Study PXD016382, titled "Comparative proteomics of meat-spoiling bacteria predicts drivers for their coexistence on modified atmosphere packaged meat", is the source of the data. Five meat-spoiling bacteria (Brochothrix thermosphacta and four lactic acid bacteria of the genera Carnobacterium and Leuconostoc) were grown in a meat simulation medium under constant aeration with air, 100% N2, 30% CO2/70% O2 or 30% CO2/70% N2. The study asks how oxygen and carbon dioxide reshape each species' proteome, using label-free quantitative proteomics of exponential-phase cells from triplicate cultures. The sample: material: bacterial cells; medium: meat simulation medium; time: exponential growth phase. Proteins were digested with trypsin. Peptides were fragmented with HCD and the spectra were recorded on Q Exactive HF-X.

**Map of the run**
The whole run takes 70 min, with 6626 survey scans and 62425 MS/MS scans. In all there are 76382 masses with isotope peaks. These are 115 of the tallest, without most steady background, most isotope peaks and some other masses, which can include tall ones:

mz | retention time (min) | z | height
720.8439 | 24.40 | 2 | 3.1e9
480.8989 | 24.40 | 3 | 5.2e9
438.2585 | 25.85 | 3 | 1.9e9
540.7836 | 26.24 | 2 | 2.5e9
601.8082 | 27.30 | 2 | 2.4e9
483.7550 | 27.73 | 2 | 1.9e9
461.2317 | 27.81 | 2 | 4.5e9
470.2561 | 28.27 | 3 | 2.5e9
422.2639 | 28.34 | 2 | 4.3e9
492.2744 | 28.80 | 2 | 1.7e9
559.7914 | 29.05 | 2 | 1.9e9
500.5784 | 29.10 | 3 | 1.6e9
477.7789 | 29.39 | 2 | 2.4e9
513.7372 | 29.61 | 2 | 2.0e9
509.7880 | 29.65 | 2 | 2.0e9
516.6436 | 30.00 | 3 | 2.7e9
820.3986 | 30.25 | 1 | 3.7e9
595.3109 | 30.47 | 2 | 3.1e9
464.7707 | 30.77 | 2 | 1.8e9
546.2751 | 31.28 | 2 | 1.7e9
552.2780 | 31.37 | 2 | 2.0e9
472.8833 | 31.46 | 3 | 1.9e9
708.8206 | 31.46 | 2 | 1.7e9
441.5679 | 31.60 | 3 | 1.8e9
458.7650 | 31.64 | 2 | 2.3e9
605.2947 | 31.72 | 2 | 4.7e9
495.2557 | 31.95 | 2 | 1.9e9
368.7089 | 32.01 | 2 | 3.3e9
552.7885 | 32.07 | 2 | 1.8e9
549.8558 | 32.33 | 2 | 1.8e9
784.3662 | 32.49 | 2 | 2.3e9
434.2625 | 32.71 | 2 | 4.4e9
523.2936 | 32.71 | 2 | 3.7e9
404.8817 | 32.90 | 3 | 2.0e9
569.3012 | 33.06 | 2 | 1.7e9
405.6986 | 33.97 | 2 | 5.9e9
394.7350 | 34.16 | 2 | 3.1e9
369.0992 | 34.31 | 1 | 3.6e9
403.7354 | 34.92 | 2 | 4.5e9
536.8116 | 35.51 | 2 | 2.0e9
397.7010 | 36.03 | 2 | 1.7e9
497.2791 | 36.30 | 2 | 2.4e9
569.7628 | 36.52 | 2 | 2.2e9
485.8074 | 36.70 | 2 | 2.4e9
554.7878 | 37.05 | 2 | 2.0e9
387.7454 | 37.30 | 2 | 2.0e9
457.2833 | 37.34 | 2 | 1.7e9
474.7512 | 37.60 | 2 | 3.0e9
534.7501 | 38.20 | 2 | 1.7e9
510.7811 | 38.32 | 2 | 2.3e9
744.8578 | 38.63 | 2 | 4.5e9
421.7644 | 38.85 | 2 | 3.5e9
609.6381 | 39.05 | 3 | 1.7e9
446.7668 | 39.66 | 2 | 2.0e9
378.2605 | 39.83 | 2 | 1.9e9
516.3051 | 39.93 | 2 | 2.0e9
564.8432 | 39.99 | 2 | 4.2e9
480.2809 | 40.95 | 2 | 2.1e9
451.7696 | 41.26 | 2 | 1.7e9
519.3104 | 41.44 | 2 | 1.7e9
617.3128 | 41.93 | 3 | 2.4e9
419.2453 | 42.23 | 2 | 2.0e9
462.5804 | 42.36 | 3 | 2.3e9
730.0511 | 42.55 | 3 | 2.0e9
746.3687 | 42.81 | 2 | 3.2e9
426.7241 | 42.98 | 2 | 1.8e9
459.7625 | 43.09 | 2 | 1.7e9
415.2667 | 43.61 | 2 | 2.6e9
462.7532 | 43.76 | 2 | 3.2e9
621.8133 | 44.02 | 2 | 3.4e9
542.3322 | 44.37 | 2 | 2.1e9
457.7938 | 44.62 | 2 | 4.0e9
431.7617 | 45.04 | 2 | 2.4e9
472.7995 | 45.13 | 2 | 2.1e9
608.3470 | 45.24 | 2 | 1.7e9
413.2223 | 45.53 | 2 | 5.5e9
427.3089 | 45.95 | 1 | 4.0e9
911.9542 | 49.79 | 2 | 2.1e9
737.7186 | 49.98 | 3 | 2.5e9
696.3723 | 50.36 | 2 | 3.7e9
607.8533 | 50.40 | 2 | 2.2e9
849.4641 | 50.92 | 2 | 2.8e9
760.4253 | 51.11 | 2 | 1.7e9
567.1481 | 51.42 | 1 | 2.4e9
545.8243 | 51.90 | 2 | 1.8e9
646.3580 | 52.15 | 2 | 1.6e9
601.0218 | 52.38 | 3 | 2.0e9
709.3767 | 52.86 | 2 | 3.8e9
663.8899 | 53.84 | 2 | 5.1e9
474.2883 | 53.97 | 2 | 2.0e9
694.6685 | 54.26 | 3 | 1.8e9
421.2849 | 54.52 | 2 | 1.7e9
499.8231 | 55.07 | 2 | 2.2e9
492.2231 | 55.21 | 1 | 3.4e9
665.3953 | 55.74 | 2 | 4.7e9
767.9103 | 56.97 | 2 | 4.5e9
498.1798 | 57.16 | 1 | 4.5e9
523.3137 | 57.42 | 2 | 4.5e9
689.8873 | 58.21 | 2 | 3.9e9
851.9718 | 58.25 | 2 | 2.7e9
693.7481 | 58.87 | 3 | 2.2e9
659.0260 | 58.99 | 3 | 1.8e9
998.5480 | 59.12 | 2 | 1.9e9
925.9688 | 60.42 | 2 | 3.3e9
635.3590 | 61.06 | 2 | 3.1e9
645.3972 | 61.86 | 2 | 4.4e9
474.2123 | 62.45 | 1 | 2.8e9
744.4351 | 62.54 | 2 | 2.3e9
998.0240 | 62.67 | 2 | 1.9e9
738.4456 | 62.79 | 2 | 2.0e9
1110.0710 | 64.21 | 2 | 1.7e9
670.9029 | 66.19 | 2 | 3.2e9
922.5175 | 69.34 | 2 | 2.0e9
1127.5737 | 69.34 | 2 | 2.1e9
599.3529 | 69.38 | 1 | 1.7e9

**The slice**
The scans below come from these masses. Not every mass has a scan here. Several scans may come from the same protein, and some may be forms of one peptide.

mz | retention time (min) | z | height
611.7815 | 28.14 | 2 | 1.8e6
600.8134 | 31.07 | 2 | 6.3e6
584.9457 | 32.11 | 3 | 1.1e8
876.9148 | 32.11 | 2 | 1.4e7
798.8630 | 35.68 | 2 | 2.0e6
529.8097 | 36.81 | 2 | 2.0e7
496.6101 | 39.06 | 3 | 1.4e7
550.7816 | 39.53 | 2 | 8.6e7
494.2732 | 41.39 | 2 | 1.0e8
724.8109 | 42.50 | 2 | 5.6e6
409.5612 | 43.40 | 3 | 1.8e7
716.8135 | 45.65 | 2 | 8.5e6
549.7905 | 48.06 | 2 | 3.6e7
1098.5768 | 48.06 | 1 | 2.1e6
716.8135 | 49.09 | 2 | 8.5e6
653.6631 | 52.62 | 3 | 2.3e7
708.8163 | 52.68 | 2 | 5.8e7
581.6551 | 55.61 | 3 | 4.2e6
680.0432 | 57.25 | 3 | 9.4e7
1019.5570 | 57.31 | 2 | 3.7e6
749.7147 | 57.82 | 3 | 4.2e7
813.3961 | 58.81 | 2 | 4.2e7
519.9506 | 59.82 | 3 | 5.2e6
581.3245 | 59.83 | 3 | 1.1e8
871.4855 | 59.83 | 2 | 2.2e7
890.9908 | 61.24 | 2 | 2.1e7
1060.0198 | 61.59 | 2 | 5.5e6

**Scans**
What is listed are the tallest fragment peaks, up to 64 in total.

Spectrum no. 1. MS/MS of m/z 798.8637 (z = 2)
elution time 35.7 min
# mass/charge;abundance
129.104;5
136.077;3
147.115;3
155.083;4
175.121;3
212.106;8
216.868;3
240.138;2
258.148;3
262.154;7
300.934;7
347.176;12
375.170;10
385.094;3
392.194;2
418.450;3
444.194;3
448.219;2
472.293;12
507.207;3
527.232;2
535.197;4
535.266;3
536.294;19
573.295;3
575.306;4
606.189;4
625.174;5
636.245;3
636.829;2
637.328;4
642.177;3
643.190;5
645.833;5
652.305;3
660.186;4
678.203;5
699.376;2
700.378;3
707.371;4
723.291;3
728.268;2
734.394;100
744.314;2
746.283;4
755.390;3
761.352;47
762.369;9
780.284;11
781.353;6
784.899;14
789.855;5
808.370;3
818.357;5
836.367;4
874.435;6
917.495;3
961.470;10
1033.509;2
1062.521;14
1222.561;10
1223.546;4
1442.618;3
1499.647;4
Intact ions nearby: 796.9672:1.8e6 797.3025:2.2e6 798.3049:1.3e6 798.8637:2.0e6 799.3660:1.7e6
Sequences that fit:
  PGGYC(cam)TSLPESGESR 99%
Peaks accounted for:
ion	m/z
immonium Y	136.08
b2	155.08
y1	175.12
b3	212.11
y2	262.15
a4	347.18
b4	375.17
y4	448.22
a5	507.21
b5	535.20
b6	636.25
b7	723.29
y7-NH3	744.31
y7	761.35
p-H2O^2	789.86
a8	808.37
b8-H2O	818.36
b8	836.37
y8	874.44
y9	961.47
y10	1062.52
y11	1222.56
y13	1442.62
y14	1499.65

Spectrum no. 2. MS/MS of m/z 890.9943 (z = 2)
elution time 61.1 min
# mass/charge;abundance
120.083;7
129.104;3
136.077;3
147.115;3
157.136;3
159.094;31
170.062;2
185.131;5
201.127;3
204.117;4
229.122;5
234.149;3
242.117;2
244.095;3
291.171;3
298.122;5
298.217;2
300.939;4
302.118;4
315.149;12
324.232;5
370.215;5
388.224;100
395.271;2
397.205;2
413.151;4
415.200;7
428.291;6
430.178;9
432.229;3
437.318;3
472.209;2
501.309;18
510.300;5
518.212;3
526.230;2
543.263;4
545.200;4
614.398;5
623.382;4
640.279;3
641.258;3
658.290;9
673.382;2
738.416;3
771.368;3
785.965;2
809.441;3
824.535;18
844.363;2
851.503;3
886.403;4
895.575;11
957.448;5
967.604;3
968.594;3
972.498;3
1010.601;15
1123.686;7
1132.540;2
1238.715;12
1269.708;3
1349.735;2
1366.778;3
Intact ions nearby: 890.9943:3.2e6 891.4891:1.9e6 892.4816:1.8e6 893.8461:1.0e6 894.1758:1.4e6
Sequences that fit:
  LDWQDLDAPIIIPGSK 99%
Peaks accounted for:
ion	m/z
y1-H2O	129.10
y1	147.12
immonium W	159.09
a2	201.13
b2	229.12
y2	234.15
PGS internal	242.12
QD internal	244.10
y3	291.17
DW internal	302.12
WQ internal	315.15
PII internal	324.23
y4-H2O	370.22
y4	388.22
APII internal	395.27
b3	415.20
DWQ internal	430.18
PIII internal	437.32
QDLD internal	472.21
y5	501.31
b4	543.26
y6	614.40
b5-H2O	640.28
b5-NH3	641.26
b5	658.29
b6	771.37
y8	824.54
b7	886.40
y9	895.58
b8	957.45
y10	1010.60
y11	1123.69
y12	1238.72
y13-NH3	1349.74
y13	1366.78

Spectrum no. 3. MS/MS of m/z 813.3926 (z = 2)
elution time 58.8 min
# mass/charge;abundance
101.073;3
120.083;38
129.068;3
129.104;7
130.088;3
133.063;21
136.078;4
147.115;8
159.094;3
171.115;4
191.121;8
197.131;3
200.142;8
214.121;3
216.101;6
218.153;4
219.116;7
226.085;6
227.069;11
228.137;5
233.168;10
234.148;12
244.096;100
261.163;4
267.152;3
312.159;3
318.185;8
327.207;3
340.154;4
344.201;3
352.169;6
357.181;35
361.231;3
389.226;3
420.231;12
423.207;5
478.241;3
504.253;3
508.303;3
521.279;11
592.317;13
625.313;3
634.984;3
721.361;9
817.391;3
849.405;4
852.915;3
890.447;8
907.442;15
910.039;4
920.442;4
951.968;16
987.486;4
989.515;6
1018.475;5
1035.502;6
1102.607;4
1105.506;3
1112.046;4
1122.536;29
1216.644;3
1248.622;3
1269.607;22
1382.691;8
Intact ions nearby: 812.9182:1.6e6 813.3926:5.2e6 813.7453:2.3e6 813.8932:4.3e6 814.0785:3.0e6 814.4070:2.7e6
Sequences that fit:
  DQLFSQWEATWSK 99%
Peaks accounted for:
ion	m/z
immonium Q	101.07
immonium F	120.08
y1-H2O	129.10
y1-NH3	130.09
y1	147.12
immonium W	159.09
a2	216.10
b2-H2O	226.09
b2-NH3	227.07
LF-CO internal	233.17
y2	234.15
b2	244.10
LF internal	261.16
b3-NH3	340.15
b3	357.18
QLF internal	389.23
y3	420.23
b4	504.25
y4	521.28
y5	592.32
y6	721.36
y7	907.44
y8-NH3	1018.48
y8	1035.50
b9	1105.51
y9	1122.54
y10	1269.61
y11	1382.69

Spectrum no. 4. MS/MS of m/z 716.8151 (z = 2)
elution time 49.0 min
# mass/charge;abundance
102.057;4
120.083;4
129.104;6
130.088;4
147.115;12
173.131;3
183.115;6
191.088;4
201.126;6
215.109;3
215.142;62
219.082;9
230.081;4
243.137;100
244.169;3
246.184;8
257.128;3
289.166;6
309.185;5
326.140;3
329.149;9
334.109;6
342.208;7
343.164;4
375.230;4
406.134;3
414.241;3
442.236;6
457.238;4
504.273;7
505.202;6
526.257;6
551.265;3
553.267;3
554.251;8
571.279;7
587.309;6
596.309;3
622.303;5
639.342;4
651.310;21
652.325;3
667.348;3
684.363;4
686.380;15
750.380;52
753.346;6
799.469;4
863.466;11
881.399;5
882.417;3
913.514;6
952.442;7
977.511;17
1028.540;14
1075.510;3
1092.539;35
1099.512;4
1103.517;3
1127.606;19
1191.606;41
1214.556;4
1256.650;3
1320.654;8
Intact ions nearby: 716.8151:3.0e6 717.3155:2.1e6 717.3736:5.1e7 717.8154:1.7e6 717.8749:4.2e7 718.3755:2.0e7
Sequences that fit:
  M(ox)ADFAQMAFDNR 90%
Peaks accounted for:
ion	m/z
immonium F	120.08
a2	191.09
b2	219.08
y2	289.17
b3	334.11
y4	551.27
y5	622.30
y6	753.35
y7	881.40
y8	952.44
y9	1099.51
Probably co-isolated: IEVDNIVM(ox)EEVK/2 at m/z 717.37, with y1 147.12, b2 243.14, y2 246.18, b3 342.21, y3 375.23, b4 457.24, y4 504.27, b5 571.28, y5 651.31, b6 684.36, y6 750.38, y7 863.47, y8 977.51, y9 1092.54, y10 1191.61, y11 1320.65

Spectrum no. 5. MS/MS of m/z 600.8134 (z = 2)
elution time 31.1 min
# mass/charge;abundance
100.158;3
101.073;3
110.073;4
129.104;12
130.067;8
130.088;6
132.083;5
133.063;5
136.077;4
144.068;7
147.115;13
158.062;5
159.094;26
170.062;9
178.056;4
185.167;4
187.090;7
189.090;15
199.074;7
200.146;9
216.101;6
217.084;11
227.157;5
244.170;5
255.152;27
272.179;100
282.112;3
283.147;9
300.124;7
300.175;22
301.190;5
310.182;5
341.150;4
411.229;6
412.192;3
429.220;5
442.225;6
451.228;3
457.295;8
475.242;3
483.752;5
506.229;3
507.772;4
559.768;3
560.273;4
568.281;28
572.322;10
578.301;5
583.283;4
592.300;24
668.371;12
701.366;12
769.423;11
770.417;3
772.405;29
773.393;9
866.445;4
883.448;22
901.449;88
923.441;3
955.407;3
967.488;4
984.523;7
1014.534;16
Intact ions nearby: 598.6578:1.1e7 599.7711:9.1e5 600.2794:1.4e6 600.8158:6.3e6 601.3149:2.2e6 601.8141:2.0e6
Sequences that fit:
  WIEAEDRPGK 99%
Peaks accounted for:
ion	m/z
y1-H2O	129.10
y1-NH3	130.09
y1	147.12
immonium W	159.09
a2	272.18
b2	300.18
y3	301.19
b3	429.22
y8-H2O^2	442.23
y8^2	451.23
y4	457.30
y9^2	507.77
y5	572.32
p-NH3^2	592.30
y6	701.37
y7	772.41
y8	901.45
y9	1014.53

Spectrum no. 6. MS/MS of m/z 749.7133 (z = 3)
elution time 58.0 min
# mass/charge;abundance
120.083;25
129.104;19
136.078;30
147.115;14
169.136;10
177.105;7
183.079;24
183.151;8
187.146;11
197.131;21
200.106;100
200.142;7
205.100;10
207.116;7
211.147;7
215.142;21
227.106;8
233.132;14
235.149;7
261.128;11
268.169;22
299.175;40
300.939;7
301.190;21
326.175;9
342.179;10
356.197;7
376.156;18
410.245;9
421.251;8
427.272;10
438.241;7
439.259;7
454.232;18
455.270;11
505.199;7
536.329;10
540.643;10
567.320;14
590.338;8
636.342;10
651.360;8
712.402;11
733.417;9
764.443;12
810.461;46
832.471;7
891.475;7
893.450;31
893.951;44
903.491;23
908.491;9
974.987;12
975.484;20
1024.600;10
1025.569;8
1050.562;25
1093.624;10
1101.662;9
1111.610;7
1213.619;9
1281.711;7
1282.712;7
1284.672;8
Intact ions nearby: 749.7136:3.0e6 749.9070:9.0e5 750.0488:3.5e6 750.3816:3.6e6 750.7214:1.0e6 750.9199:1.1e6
Sequences that fit:
  AQVYPYDEGAEFIIDNFKK 99%
Peaks accounted for:
ion	m/z
immonium F	120.08
y1-H2O	129.10
immonium Y	136.08
y1	147.12
b2-NH3	183.08
b2	200.11
b3	299.18
y5^2	326.18
PYD internal	376.16
y7^2	439.26
PYDE internal	505.20
y4	536.33
y5	651.36
y6	764.44
y15^2	893.45
y15^2 M+1	893.95
y16^2	974.99
y16^2 M+1	975.48
y8	1024.60
y11	1281.71
y11 M+1	1282.71

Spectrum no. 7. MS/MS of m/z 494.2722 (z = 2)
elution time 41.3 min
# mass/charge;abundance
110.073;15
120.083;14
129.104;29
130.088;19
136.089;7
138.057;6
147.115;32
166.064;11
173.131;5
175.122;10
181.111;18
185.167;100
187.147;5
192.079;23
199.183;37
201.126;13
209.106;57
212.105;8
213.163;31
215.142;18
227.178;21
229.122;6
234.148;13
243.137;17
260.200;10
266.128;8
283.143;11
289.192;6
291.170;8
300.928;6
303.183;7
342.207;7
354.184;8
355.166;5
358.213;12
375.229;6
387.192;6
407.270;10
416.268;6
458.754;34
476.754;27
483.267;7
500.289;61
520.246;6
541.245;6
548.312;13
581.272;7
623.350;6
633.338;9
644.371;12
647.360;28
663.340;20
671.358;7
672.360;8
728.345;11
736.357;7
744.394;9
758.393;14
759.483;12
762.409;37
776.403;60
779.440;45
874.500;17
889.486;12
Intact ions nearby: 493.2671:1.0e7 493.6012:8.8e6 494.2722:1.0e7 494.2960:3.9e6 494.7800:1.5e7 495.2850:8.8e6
Sequences that fit:
  AHGVTDFLK 99%
Peaks accounted for:
ion	m/z
immonium H	110.07
immonium F	120.08
y1-H2O	129.10
y1-NH3	130.09
y1	147.12
a2	181.11
b2	209.11
y2	260.20
b3	266.13
y3	407.27
y8^2	458.75
b6	581.27
y5	623.35
b7	728.35
y7-NH3	762.41
y7	779.44
Probably co-isolated: VIEFPNAAK/2 at m/z 494.78, with b2 213.16, y3 289.19, b3 342.21, y5 500.29, y6 647.36, y7 776.40, y8 889.49

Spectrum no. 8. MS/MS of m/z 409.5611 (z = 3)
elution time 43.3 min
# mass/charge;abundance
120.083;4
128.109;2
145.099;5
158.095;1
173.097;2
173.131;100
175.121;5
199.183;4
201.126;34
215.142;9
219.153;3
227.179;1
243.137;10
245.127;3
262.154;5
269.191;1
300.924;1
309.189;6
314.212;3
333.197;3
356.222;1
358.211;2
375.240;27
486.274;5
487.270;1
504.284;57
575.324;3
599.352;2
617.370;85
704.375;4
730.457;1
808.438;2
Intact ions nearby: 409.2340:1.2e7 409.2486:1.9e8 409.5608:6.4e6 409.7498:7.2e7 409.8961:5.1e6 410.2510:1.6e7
Sequences that fit:
  TAFVDYLNRK 60%
Peaks accounted for:
ion	m/z
immonium F	120.08
a2	145.10
y6	808.44

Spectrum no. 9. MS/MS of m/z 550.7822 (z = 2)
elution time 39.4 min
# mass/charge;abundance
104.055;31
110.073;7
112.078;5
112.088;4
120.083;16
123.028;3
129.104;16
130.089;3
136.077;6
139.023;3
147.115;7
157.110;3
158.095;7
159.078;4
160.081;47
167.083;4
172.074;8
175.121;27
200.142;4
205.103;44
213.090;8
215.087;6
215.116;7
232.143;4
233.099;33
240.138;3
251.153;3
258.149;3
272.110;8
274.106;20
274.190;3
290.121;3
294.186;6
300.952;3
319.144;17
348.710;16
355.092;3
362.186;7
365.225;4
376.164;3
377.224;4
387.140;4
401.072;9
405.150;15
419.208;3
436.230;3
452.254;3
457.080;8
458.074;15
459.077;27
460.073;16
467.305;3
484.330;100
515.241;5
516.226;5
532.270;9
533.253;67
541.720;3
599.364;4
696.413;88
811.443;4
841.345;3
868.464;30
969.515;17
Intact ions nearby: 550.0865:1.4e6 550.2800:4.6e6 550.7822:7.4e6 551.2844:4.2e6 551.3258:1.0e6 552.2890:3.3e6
Sequences that fit:
  MTGDPDPLVR 99%
Peaks accounted for:
ion	m/z
immonium M	104.06
immonium R-NH3	112.09
y1-H2O	157.11
y1-NH3	158.10
TG internal	159.08
y1	175.12
a2	205.10
DP internal	213.09
b2-H2O	215.09
b2	233.10
b3-H2O	272.11
TGD internal	274.11
y2	274.19
b3	290.12
y6^2	348.71
b4-H2O	387.14
b4	405.15
y4-NH3	467.31
y4	484.33
y5	599.36
y6	696.41
y7	811.44
y8	868.46
y9	969.52

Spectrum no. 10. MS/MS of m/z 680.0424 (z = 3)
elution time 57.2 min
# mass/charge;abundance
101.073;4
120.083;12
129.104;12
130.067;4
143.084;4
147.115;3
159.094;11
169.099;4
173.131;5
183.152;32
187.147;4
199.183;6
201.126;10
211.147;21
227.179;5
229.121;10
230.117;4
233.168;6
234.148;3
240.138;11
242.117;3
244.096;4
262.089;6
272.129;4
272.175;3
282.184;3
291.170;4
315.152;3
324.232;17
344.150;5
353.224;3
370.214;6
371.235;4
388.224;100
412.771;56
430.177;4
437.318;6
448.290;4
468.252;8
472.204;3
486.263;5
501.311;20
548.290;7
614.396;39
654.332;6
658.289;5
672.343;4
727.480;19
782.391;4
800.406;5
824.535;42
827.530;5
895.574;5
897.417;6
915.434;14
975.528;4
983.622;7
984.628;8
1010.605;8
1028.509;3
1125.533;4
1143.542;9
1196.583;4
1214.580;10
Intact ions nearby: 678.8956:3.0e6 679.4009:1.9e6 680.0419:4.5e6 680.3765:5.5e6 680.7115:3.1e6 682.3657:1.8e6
Compared with scan 2, the neutral mass is about 257.13 Da heavier. Shared peaks include scan 2's y2, y3, y4, y5, y6, y8, y9 and y10. Shifted by that mass: that scan's b2 to 486.26 (b4 here), b3 to 672.34 (b5 here), b4 to 800.41 (b6 here), b5 to 915.43 (b7 here), b7 to 1143.54 (b9 here).
Sequences that fit:
  EKLDWQDLDAPIIIPGSK 99%
Peaks accounted for:
ion	m/z
immonium Q	101.07
y1-H2O	129.10
y1	147.12
immonium W	159.09
AP internal	169.10
PI-CO internal	183.15
II-CO internal	199.18
LD-CO internal	201.13
PI internal	211.15
II internal	227.18
LD internal	229.12
y2	234.15
b2-H2O	240.14
PGS internal	242.12
QD internal	244.10
API internal	282.18
y3	291.17
WQ internal	315.15
PII internal	324.23
DLD internal	344.15
b3-H2O	353.22
y4-H2O	370.21
b3	371.24
y4	388.22
y8^2	412.77
DWQ internal	430.18
PIII internal	437.32
y9^2	448.29
b4-H2O	468.25
b4	486.26
y5	501.31
y6	614.40
b5-H2O	654.33
b5	672.34
y7	727.48
b6-H2O	782.39
b6	800.41
y8	824.54
y9	895.57
b7-H2O	897.42
b7	915.43
y10	1010.61
b9-H2O	1125.53
b9	1143.54
b10-H2O	1196.58
b10	1214.58

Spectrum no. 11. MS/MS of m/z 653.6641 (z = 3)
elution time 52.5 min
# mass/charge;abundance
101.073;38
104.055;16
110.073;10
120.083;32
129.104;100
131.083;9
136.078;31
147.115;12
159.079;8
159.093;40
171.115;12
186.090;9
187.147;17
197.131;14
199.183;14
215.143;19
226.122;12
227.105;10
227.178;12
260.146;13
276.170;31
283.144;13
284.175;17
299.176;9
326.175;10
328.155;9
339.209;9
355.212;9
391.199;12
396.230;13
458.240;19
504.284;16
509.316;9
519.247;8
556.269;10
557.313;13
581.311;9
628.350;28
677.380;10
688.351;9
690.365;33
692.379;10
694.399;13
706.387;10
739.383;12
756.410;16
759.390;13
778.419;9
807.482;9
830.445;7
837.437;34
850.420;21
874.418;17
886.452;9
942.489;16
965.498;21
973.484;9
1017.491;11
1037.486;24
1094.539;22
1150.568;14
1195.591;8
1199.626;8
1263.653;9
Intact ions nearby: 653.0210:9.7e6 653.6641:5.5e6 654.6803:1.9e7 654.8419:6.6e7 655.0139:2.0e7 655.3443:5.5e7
Sequences that fit:
  MKPETLDAMWQAVSSHK 99%
Peaks accounted for:
ion	m/z
immonium Q	101.07
immonium M	104.06
immonium H	110.07
y1-H2O	129.10
y1	147.12
immonium W	159.09
b2	260.15
y2	284.18
PET internal	328.16
y4	458.24
PETLD internal	556.27
y5	557.31
y6	628.35
y7-NH3	739.38
y7	756.41
y15^2	850.42
b8	886.45
y8	942.49
b9	1017.49
Probably co-isolated: LGQGPQIIIYDASM(ox)VAHK/3 at m/z 653.02, with b2 171.12, b3 299.18, y3 355.21, b6 581.31, y6 688.35, b7 694.40, y7 759.39, b8 807.48, y8 874.42, y9 1037.49, y10 1150.57, y11 1263.65

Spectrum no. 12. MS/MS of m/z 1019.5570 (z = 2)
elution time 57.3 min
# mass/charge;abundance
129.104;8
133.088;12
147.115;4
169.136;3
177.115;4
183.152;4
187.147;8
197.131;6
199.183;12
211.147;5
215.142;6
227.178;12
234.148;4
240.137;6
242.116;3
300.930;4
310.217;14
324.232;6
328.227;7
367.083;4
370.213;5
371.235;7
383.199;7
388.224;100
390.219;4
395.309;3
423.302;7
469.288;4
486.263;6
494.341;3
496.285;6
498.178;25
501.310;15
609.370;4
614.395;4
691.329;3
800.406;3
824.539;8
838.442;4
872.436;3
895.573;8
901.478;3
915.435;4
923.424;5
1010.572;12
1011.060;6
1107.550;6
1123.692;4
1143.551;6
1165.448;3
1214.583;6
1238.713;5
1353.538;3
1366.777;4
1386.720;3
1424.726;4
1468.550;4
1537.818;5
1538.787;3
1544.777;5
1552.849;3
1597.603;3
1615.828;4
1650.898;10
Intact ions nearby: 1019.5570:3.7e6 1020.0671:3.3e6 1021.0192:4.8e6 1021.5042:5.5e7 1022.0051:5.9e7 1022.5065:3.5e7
Same neutral mass as scan 10, at another charge and at about the same time. Recurring here: that scan's b10, y1, y2, y4, y5, y6, y8 and y9.
Sequences that fit:
  EKLDWQDLDAPIIIPGSK 99%
Peaks accounted for:
ion	m/z
y1-H2O	129.10
y1	147.12
PI-CO internal	183.15
II-CO internal	199.18
PI internal	211.15
II internal	227.18
y2	234.15
b2-H2O	240.14
PGS internal	242.12
PII internal	324.23
y4-H2O	370.21
b3	371.24
y4	388.22
b4	486.26
y5	501.31
y6	614.40
b6	800.41
y8	824.54
y9	895.57
b7	915.44
y11	1123.69
b9	1143.55
b10	1214.58
y12	1238.71
y13	1366.78
b12	1424.73
b13	1537.82
y14	1552.85
b14	1650.90

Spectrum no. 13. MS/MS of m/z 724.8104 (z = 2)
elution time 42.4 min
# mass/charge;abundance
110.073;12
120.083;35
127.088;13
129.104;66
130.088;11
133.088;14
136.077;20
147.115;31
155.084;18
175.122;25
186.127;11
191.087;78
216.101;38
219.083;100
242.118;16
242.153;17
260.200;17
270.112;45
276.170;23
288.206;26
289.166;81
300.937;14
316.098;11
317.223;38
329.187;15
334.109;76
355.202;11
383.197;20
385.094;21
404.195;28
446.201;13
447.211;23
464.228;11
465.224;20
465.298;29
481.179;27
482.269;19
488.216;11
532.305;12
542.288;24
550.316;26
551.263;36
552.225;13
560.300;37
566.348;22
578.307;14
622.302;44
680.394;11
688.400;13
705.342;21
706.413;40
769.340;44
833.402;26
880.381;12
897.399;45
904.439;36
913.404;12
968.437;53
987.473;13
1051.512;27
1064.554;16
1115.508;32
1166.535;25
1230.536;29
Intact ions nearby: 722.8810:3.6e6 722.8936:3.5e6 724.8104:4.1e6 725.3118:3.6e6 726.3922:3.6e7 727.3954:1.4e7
Relative to scan 4, the neutral mass is about 15.99 Da heavier. Shared peaks include scan 4's b2, b3, y2, y4 and y5. Shifted by that mass: scan 4's y6 to 769.34, y7 to 897.40, y8 to 968.44, y9 to 1115.51.
Sequences that fit:
  M(ox)ADFAQM(ox)AFDNR 99%
Peaks accounted for:
ion	m/z
immonium F	120.08
b2-CH4SO	155.08
y1	175.12
a2	191.09
b2	219.08
b3-CH4SO	270.11
y2	289.17
b3-H2O	316.10
b3	334.11
y3	404.20
b4	481.18
b5-CH4SO	488.22
y4	551.26
b5	552.23
y5	622.30
y6-CH4SO	705.34
y6	769.34
y7-CH4SO	833.40
y7	897.40
y8-CH4SO	904.44
y8	968.44
y9-CH4SO	1051.51
y9	1115.51
y10-CH4SO	1166.54
y10	1230.54

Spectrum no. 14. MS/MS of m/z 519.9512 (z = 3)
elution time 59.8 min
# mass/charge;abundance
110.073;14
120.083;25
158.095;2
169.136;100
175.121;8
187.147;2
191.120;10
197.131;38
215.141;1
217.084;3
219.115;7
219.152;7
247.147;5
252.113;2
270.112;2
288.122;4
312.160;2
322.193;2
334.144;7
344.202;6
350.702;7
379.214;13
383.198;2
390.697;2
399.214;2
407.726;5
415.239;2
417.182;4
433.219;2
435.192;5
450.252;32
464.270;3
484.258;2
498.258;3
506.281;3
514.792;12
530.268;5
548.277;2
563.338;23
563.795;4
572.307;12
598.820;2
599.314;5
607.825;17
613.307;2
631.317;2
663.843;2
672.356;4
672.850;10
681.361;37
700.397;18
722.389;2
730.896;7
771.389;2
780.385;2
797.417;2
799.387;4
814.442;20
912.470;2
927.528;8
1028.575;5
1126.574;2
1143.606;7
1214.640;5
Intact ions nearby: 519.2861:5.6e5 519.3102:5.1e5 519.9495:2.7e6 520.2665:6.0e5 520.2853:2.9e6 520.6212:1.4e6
Sequences that fit:
  PVFADTLNHLAGFR 99%
Peaks accounted for:
ion	m/z
immonium H	110.07
immonium F	120.08
y1-NH3	158.10
a2	169.14
y1	175.12
TL-CO internal	187.15
FA-CO internal	191.12
b2	197.13
TL internal	215.14
DT internal	217.08
FA internal	219.12
VF-CO internal	219.15
VF internal	247.15
NH internal	252.11
ADT-H2O internal	270.11
ADT internal	288.12
y2	322.19
FAD internal	334.14
b3	344.20
y6^2	350.70
y3	379.21
y7-NH3^2	399.21
y7^2	407.73
b4	415.24
FADT internal	435.19
y4	450.25
y8^2	464.27
b9^2	498.26
y9-NH3^2	506.28
y9^2	514.79
b5	530.27
y5	563.34
y10-NH3^2	563.80
y10^2	572.31
y11-H2O^2	598.82
y11-NH3^2	599.31
y11^2	607.83
b6-H2O	613.31
b6	631.32
y12-H2O^2	672.36
y12-NH3^2	672.85
y12^2	681.36
y6	700.40
y13-NH3^2	722.39
y13^2	730.90
y7-NH3	797.42
y7	814.44
y8	927.53
y9	1028.58
y10-NH3	1126.57
y10	1143.61
y11	1214.64

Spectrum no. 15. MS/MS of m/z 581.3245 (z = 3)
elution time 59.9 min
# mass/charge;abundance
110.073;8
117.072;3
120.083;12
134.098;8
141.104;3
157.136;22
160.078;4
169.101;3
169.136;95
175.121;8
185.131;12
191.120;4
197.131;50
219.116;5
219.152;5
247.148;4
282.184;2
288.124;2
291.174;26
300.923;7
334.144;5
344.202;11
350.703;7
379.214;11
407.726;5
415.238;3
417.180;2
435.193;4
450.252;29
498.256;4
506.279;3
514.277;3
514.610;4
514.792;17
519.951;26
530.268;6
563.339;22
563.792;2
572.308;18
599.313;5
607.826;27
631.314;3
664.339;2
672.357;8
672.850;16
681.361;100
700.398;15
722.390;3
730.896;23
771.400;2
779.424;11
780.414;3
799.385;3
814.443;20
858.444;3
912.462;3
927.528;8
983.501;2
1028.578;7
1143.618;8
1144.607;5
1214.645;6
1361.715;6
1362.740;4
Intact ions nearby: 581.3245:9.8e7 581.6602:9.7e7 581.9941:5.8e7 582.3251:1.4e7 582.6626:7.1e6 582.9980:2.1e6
Compared with scan 14, this peptide measures about 184.12 Da heavier. The two peak together, so the shorter may have broken off the longer in the ion source. Recurring here: that scan's y8, y9, y9^2, y10^2, y11, y11^2, y12^2 and y13^2.
Sequences that fit:
  LAPVFADTLNHLAGFR 99%
Peaks accounted for:
ion	m/z
immonium H	110.07
immonium F	120.08
AP-CO internal	141.10
a2	157.14
AP internal	169.10
PV-CO internal	169.14
y1	175.12
b2	185.13
FA-CO internal	191.12
PV internal	197.13
FA internal	219.12
VF-CO internal	219.15
VF internal	247.15
b3	282.18
ADT internal	288.12
FAD internal	334.14
PVF internal	344.20
y6^2	350.70
y3	379.21
y7^2	407.73
APVF internal	415.24
FADT internal	435.19
y4	450.25
y9-NH3^2	506.28
y9^2	514.79
y14^3	519.95
PVFAD internal	530.27
y5	563.34
y10-NH3^2	563.79
y10^2	572.31
y11-NH3^2	599.31
y11^2	607.83
PVFADT internal	631.31
y12-H2O^2	672.36
y12-NH3^2	672.85
y12^2	681.36
y6	700.40
y13-NH3^2	722.39
y13^2	730.90
y14^2	779.42
y7	814.44
y8	927.53
y9	1028.58
y11	1214.65
y12	1361.72

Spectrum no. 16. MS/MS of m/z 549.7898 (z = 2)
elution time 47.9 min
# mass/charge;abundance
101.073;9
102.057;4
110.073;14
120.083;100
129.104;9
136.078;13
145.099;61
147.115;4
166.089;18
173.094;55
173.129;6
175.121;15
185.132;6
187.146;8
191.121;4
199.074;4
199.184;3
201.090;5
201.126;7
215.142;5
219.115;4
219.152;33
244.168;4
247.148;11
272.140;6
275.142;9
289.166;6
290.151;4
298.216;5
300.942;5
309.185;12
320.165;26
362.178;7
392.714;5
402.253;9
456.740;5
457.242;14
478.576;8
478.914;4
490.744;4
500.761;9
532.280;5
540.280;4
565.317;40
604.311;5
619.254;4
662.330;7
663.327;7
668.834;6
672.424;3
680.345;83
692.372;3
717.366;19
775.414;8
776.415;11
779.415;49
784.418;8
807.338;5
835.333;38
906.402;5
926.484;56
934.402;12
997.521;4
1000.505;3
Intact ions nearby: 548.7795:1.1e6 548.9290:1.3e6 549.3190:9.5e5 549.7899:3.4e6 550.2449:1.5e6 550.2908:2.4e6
Sequences that fit:
  TAFVDYLNR 99%
Peaks accounted for:
ion	m/z
immonium F	120.08
immonium Y	136.08
a2	145.10
b2	173.09
y1	175.12
AF-CO internal	191.12
AF internal	219.12
FV-CO internal	219.15
FV internal	247.15
y2-NH3	272.14
y2	289.17
b3	320.17
FVD internal	362.18
y3	402.25
y4	565.32
y5-H2O	662.33
y5	680.35
y6	779.42
y7	926.48
y8	997.52

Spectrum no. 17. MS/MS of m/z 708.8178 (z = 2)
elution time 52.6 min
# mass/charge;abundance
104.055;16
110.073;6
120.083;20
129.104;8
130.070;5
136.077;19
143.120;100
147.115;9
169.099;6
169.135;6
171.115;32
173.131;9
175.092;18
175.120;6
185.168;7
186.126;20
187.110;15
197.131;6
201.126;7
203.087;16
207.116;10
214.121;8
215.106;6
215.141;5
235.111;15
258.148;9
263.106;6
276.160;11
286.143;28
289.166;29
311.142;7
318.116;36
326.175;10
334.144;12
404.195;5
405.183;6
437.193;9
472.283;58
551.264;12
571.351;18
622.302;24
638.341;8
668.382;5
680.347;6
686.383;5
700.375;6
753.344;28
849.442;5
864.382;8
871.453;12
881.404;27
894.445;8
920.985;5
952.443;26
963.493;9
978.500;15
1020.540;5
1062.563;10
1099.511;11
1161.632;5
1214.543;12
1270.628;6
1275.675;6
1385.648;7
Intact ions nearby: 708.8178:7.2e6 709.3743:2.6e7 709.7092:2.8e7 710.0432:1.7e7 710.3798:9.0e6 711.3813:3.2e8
Compared with scan 4, this peptide measures about 15.99 Da lighter. Recurring here: scan 4's y2, y4, y5, y6, y7, y8 and y9. Shifted by that mass: that scan's b2 to 203.09, b3 to 318.12.
Sequences that fit:
  MADFAQMAFDNR 99%
Peaks accounted for:
ion	m/z
immonium M	104.06
immonium F	120.08
a2	175.09
y1	175.12
b2	203.09
y2	289.17
b3	318.12
ADF internal	334.14
y3	404.20
ADFA internal	405.18
y4	551.26
y5	622.30
y6	753.34
y7-NH3	864.38
y7	881.40
y8	952.44
y9	1099.51
y10	1214.54

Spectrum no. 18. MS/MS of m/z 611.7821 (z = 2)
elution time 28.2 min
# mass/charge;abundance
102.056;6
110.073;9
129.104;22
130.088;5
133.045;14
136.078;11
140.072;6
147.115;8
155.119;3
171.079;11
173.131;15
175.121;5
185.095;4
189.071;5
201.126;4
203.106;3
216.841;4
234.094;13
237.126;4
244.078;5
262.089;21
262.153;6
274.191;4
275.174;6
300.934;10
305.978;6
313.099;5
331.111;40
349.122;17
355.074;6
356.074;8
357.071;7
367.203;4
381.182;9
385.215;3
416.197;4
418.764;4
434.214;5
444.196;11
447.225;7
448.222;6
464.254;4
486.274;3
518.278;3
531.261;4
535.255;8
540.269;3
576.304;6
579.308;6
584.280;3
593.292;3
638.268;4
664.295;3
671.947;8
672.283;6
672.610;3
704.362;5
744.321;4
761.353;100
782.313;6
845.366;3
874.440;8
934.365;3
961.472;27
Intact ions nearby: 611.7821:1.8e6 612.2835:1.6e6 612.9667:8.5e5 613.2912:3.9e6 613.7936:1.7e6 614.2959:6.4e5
Relative to scan 1, this peptide measures about 374.16 Da lighter. The peaks in common include scan 1's y1, y2, y4, y7, y8 and y9. Shifted by that mass: scan 1's b6 to 262.09 (b2 here), b7 to 349.12 (b3 here).
Sequences that fit:
  C(cam)TSLPESGESR 99%
Peaks accounted for:
ion	m/z
immonium E	102.06
a1	133.05
SL-CO internal	173.13
y1	175.12
SL internal	201.13
a2	234.09
b2-H2O	244.08
b2	262.09
y2	262.15
b3-H2O	331.11
b3	349.12
y7^2	381.18
b4-H2O	444.20
y4	448.22
y5	535.26
y6	664.30
y7-NH3	744.32
y7	761.35
y8	874.44
y9	961.47

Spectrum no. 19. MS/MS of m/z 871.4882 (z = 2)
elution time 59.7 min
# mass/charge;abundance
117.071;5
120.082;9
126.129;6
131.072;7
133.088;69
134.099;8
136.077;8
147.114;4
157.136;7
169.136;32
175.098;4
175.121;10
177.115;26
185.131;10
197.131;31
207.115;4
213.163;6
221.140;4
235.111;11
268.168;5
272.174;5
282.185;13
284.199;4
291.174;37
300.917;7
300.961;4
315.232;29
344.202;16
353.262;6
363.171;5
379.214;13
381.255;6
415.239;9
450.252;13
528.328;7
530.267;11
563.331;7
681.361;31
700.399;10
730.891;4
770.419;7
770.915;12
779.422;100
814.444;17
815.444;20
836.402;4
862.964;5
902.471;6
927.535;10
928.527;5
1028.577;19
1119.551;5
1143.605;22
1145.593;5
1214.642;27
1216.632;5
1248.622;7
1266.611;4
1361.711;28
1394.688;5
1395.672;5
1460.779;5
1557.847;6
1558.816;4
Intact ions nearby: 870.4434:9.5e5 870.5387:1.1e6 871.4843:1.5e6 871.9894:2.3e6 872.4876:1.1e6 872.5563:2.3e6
Same neutral mass as scan 15, in a different charge state and at about the same time. Shared peaks include that scan's y7, y8, y9, y11, y12, y12^2, y13^2 and y14^2.
Sequences that fit:
  LAPVFADTLNHLAGFR 99%
Peaks accounted for:
ion	m/z
immonium F	120.08
a2	157.14
PV-CO internal	169.14
y1	175.12
b2	185.13
PV internal	197.13
APV internal	268.17
b3	282.19
PVF internal	344.20
a4	353.26
y3	379.21
b4	381.26
APVF internal	415.24
y4	450.25
b5	528.33
PVFAD internal	530.27
y12^2	681.36
y6	700.40
y13^2	730.89
y14-H2O^2	770.42
y14-NH3^2	770.92
y14^2	779.42
y7	814.44
b8	815.44
p-NH3^2	862.96
y8	927.54
b9	928.53
y9	1028.58
y10	1143.61
y11	1214.64
y12	1361.71
y13	1460.78
y14	1557.85

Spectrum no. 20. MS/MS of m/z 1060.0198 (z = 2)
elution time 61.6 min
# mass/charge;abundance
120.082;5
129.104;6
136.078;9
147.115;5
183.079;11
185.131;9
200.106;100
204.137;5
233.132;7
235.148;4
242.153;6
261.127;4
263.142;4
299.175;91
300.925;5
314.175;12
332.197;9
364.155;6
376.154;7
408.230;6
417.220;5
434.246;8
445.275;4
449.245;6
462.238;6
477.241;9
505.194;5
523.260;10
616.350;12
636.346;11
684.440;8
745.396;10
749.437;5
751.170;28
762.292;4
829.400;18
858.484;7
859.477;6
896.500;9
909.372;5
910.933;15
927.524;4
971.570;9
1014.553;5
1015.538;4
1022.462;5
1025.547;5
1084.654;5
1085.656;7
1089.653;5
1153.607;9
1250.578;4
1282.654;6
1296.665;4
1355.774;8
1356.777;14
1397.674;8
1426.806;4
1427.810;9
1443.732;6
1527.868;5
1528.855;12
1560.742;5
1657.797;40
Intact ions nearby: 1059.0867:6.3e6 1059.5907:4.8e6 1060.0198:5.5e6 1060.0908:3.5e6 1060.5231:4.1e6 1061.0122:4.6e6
Compared with scan 6, the neutral mass is about 128.09 Da lighter. Shared peaks include scan 6's b2, b3 and y1. Moved by the same mass: that scan's y4 to 408.23 (y3 here), y5 to 523.26 (y4 here), y6 to 636.35 (y5 here), y8 to 896.50 (y7 here), y11 to 1153.61 (y10 here).
Sequences that fit:
  AQVYPYDEGAEFIIDNFK 99%
Peaks accounted for:
ion	m/z
immonium F	120.08
y1-H2O	129.10
immonium Y	136.08
y1	147.12
b2-NH3	183.08
b2	200.11
YP-CO internal	233.13
VY-CO internal	235.15
YP internal	261.13
VY internal	263.14
b3	299.18
PYD internal	376.15
y3	408.23
a4	434.25
b4	462.24
y4	523.26
y5	636.35
y6	749.44
y14^2	829.40
y7	896.50
y15^2	910.93
y8	1025.55
y10	1153.61
y11	1282.65
y12	1397.67
y13	1560.74
y14	1657.80

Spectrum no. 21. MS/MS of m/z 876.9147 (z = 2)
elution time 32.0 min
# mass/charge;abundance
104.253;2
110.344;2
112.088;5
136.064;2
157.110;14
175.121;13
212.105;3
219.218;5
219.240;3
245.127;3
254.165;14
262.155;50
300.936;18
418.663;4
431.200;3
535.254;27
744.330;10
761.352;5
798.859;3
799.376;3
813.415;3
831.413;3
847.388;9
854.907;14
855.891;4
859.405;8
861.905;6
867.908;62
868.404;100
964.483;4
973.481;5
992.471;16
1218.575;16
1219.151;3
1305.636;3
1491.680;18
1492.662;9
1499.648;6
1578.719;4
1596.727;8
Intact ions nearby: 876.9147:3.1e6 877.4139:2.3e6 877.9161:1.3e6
Against scan 1, this peptide measures about 156.10 Da heavier. The peaks in common include that scan's y1, y2 and y7. Shifted by that mass: scan 1's b8 to 992.47 (b9 here).
Sequences that fit:
  RPGGYC(cam)TSLPESGESR 90%
Peaks accounted for:
ion	m/z
immonium R-NH3	112.09
y1-H2O	157.11
y1	175.12
PGG internal	212.11
y2-NH3	245.13
b2	254.17
y2	262.16
y5	535.25
y7-NH3	744.33
y7	761.35
y15^2	798.86
p-H2O^2	867.91
p-NH3^2	868.40
a9	964.48
b9	992.47
b11	1218.58
b14	1491.68
b15	1578.72
y15	1596.73

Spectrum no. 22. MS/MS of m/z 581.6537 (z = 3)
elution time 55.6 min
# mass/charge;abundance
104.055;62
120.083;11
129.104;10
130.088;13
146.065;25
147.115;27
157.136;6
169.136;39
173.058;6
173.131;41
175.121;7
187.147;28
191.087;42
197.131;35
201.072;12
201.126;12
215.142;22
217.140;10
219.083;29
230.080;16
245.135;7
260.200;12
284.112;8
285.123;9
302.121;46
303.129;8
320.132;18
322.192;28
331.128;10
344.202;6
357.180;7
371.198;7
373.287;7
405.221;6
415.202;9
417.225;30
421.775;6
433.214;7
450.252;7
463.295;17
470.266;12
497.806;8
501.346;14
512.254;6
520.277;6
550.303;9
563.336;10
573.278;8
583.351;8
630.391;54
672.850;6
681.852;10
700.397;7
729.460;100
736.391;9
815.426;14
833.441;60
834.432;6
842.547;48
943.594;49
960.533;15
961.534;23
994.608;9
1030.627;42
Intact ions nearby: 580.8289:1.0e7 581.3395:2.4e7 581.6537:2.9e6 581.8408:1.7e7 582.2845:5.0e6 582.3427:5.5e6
Compared with scan 19, this peptide measures about 0.98 Da heavier. The peaks in common include that scan's y1, y4 and y6. Moved by the same mass, divided by the ion's charge: that scan's y12^2 to 681.85.
Sequences that fit:
  LAPVFADTLN(deam)HLAGFR 85%
Peaks accounted for:
ion	m/z
immonium F	120.08
a2	157.14
y1	175.12
y2	322.19
y4	450.25
y14^3	520.28
y5	563.34
y12-H2O^2	672.85
y12^2	681.85
y6	700.40

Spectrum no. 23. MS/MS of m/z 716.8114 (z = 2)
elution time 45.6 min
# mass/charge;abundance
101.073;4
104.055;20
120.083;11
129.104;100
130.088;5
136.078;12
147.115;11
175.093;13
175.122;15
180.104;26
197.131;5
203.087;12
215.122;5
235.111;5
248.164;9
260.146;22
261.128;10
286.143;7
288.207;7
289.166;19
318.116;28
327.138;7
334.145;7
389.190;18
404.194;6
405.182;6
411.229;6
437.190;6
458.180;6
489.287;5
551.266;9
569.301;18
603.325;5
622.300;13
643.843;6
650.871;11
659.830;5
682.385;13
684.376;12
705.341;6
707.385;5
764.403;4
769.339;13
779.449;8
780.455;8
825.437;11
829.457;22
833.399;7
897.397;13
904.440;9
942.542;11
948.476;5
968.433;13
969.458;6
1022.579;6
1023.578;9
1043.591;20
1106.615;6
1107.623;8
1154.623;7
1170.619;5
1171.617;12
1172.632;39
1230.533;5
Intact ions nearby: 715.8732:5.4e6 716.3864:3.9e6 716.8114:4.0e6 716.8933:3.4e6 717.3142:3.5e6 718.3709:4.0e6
The same precursor as scan 4, but 3 min earlier. A modification may sit on another residue here, which would move the fragments between the two sites. Recurring here: scan 4's y2, y4 and y5.
Sequences that fit:
  MADFAQM(ox)AFDNR 99%
Peaks accounted for:
ion	m/z
immonium Q	101.07
immonium M	104.06
immonium F	120.08
a2	175.09
y1	175.12
b2	203.09
y2	289.17
b3	318.12
ADF internal	334.15
y3	404.19
ADFA internal	405.18
y4	551.27
y5	622.30
y6-CH4SO	705.34
y6	769.34
y7-CH4SO	833.40
y7	897.40
y8-CH4SO	904.44
y8	968.43
y10	1230.53
Probably co-isolated: MKETLFLGTYTK/2 at m/z 716.39, with y1 147.12, y2 248.16, b2 260.15, b3 389.19, y3 411.23, y5 569.30, b5 603.33, y6 682.39, y7 829.46, y8 942.54, y9 1043.59, y10 1172.63

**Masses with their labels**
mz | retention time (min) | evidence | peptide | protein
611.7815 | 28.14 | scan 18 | C(cam)TSLPESGESR | M3 family oligoendopeptidase (A0AAW9JS55)
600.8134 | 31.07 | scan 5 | WIEAEDRPGK | M3 family oligoendopeptidase (A0AAW9JS55)
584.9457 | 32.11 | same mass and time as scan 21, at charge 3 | RPGGYC(cam)TSLPESGESR | M3 family oligoendopeptidase (A0AAW9JS55)
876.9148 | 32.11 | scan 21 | RPGGYC(cam)TSLPESGESR | M3 family oligoendopeptidase (A0AAW9JS55)
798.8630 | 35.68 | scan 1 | PGGYC(cam)TSLPESGESR | M3 family oligoendopeptidase (A0AAW9JS55)
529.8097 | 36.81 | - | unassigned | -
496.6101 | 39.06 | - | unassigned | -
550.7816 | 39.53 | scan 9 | MTGDPDPLVR | M3 family oligoendopeptidase (A0AAW9JS55)
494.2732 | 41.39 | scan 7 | AHGVTDFLK | M3 family oligoendopeptidase (A0AAW9JS55)
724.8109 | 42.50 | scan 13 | M(ox)ADFAQM(ox)AFDNR | M3 family oligoendopeptidase (A0AAW9JS55)
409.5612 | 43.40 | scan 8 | TAFVDYLNRK (uncertain) | M3 family oligoendopeptidase (A0AAW9JS55), if the peptide is right
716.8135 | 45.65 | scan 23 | MADFAQM(ox)AFDNR | M3 family oligoendopeptidase (A0AAW9JS55)
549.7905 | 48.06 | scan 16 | TAFVDYLNR | M3 family oligoendopeptidase (A0AAW9JS55)
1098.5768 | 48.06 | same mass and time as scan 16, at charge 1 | TAFVDYLNR | M3 family oligoendopeptidase (A0AAW9JS55)
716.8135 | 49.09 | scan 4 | M(ox)ADFAQMAFDNR | M3 family oligoendopeptidase (A0AAW9JS55)
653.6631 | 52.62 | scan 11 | MKPETLDAMWQAVSSHK | M3 family oligoendopeptidase (A0AAW9JS55)
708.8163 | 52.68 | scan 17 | MADFAQMAFDNR | M3 family oligoendopeptidase (A0AAW9JS55)
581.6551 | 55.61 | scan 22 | LAPVFADTLN(deam)HLAGFR | M3 family oligoendopeptidase (A0AAW9JS55)
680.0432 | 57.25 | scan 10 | EKLDWQDLDAPIIIPGSK | M3 family oligoendopeptidase (A0AAW9JS55)
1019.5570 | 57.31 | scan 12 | EKLDWQDLDAPIIIPGSK | M3 family oligoendopeptidase (A0AAW9JS55)
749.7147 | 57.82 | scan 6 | AQVYPYDEGAEFIIDNFKK | M3 family oligoendopeptidase (A0AAW9JS55)
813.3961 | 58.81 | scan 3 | DQLFSQWEATWSK | M3 family oligoendopeptidase (A0AAW9JS55)
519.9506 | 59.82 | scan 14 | PVFADTLNHLAGFR | M3 family oligoendopeptidase (A0AAW9JS55)
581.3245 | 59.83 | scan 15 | LAPVFADTLNHLAGFR | M3 family oligoendopeptidase (A0AAW9JS55)
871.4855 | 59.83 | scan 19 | LAPVFADTLNHLAGFR | M3 family oligoendopeptidase (A0AAW9JS55)
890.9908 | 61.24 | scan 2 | LDWQDLDAPIIIPGSK | M3 family oligoendopeptidase (A0AAW9JS55)
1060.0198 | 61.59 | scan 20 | AQVYPYDEGAEFIIDNFK | M3 family oligoendopeptidase (A0AAW9JS55)

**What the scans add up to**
- Scans 1, 2, 3, 4, 5, 6, 7, 9, 10, 11, 12, 13, 14, 15, 16, 17, 18, 19, 20, 21, 22 and 23: 16 peptides of M3 family oligoendopeptidase (RAK27_06750, A0AAW9JS55). These scans cover residues 202-240, 246-254, 262-287, 295-331 and 336-373 of its 603 residues. Scan 8 may belong here too.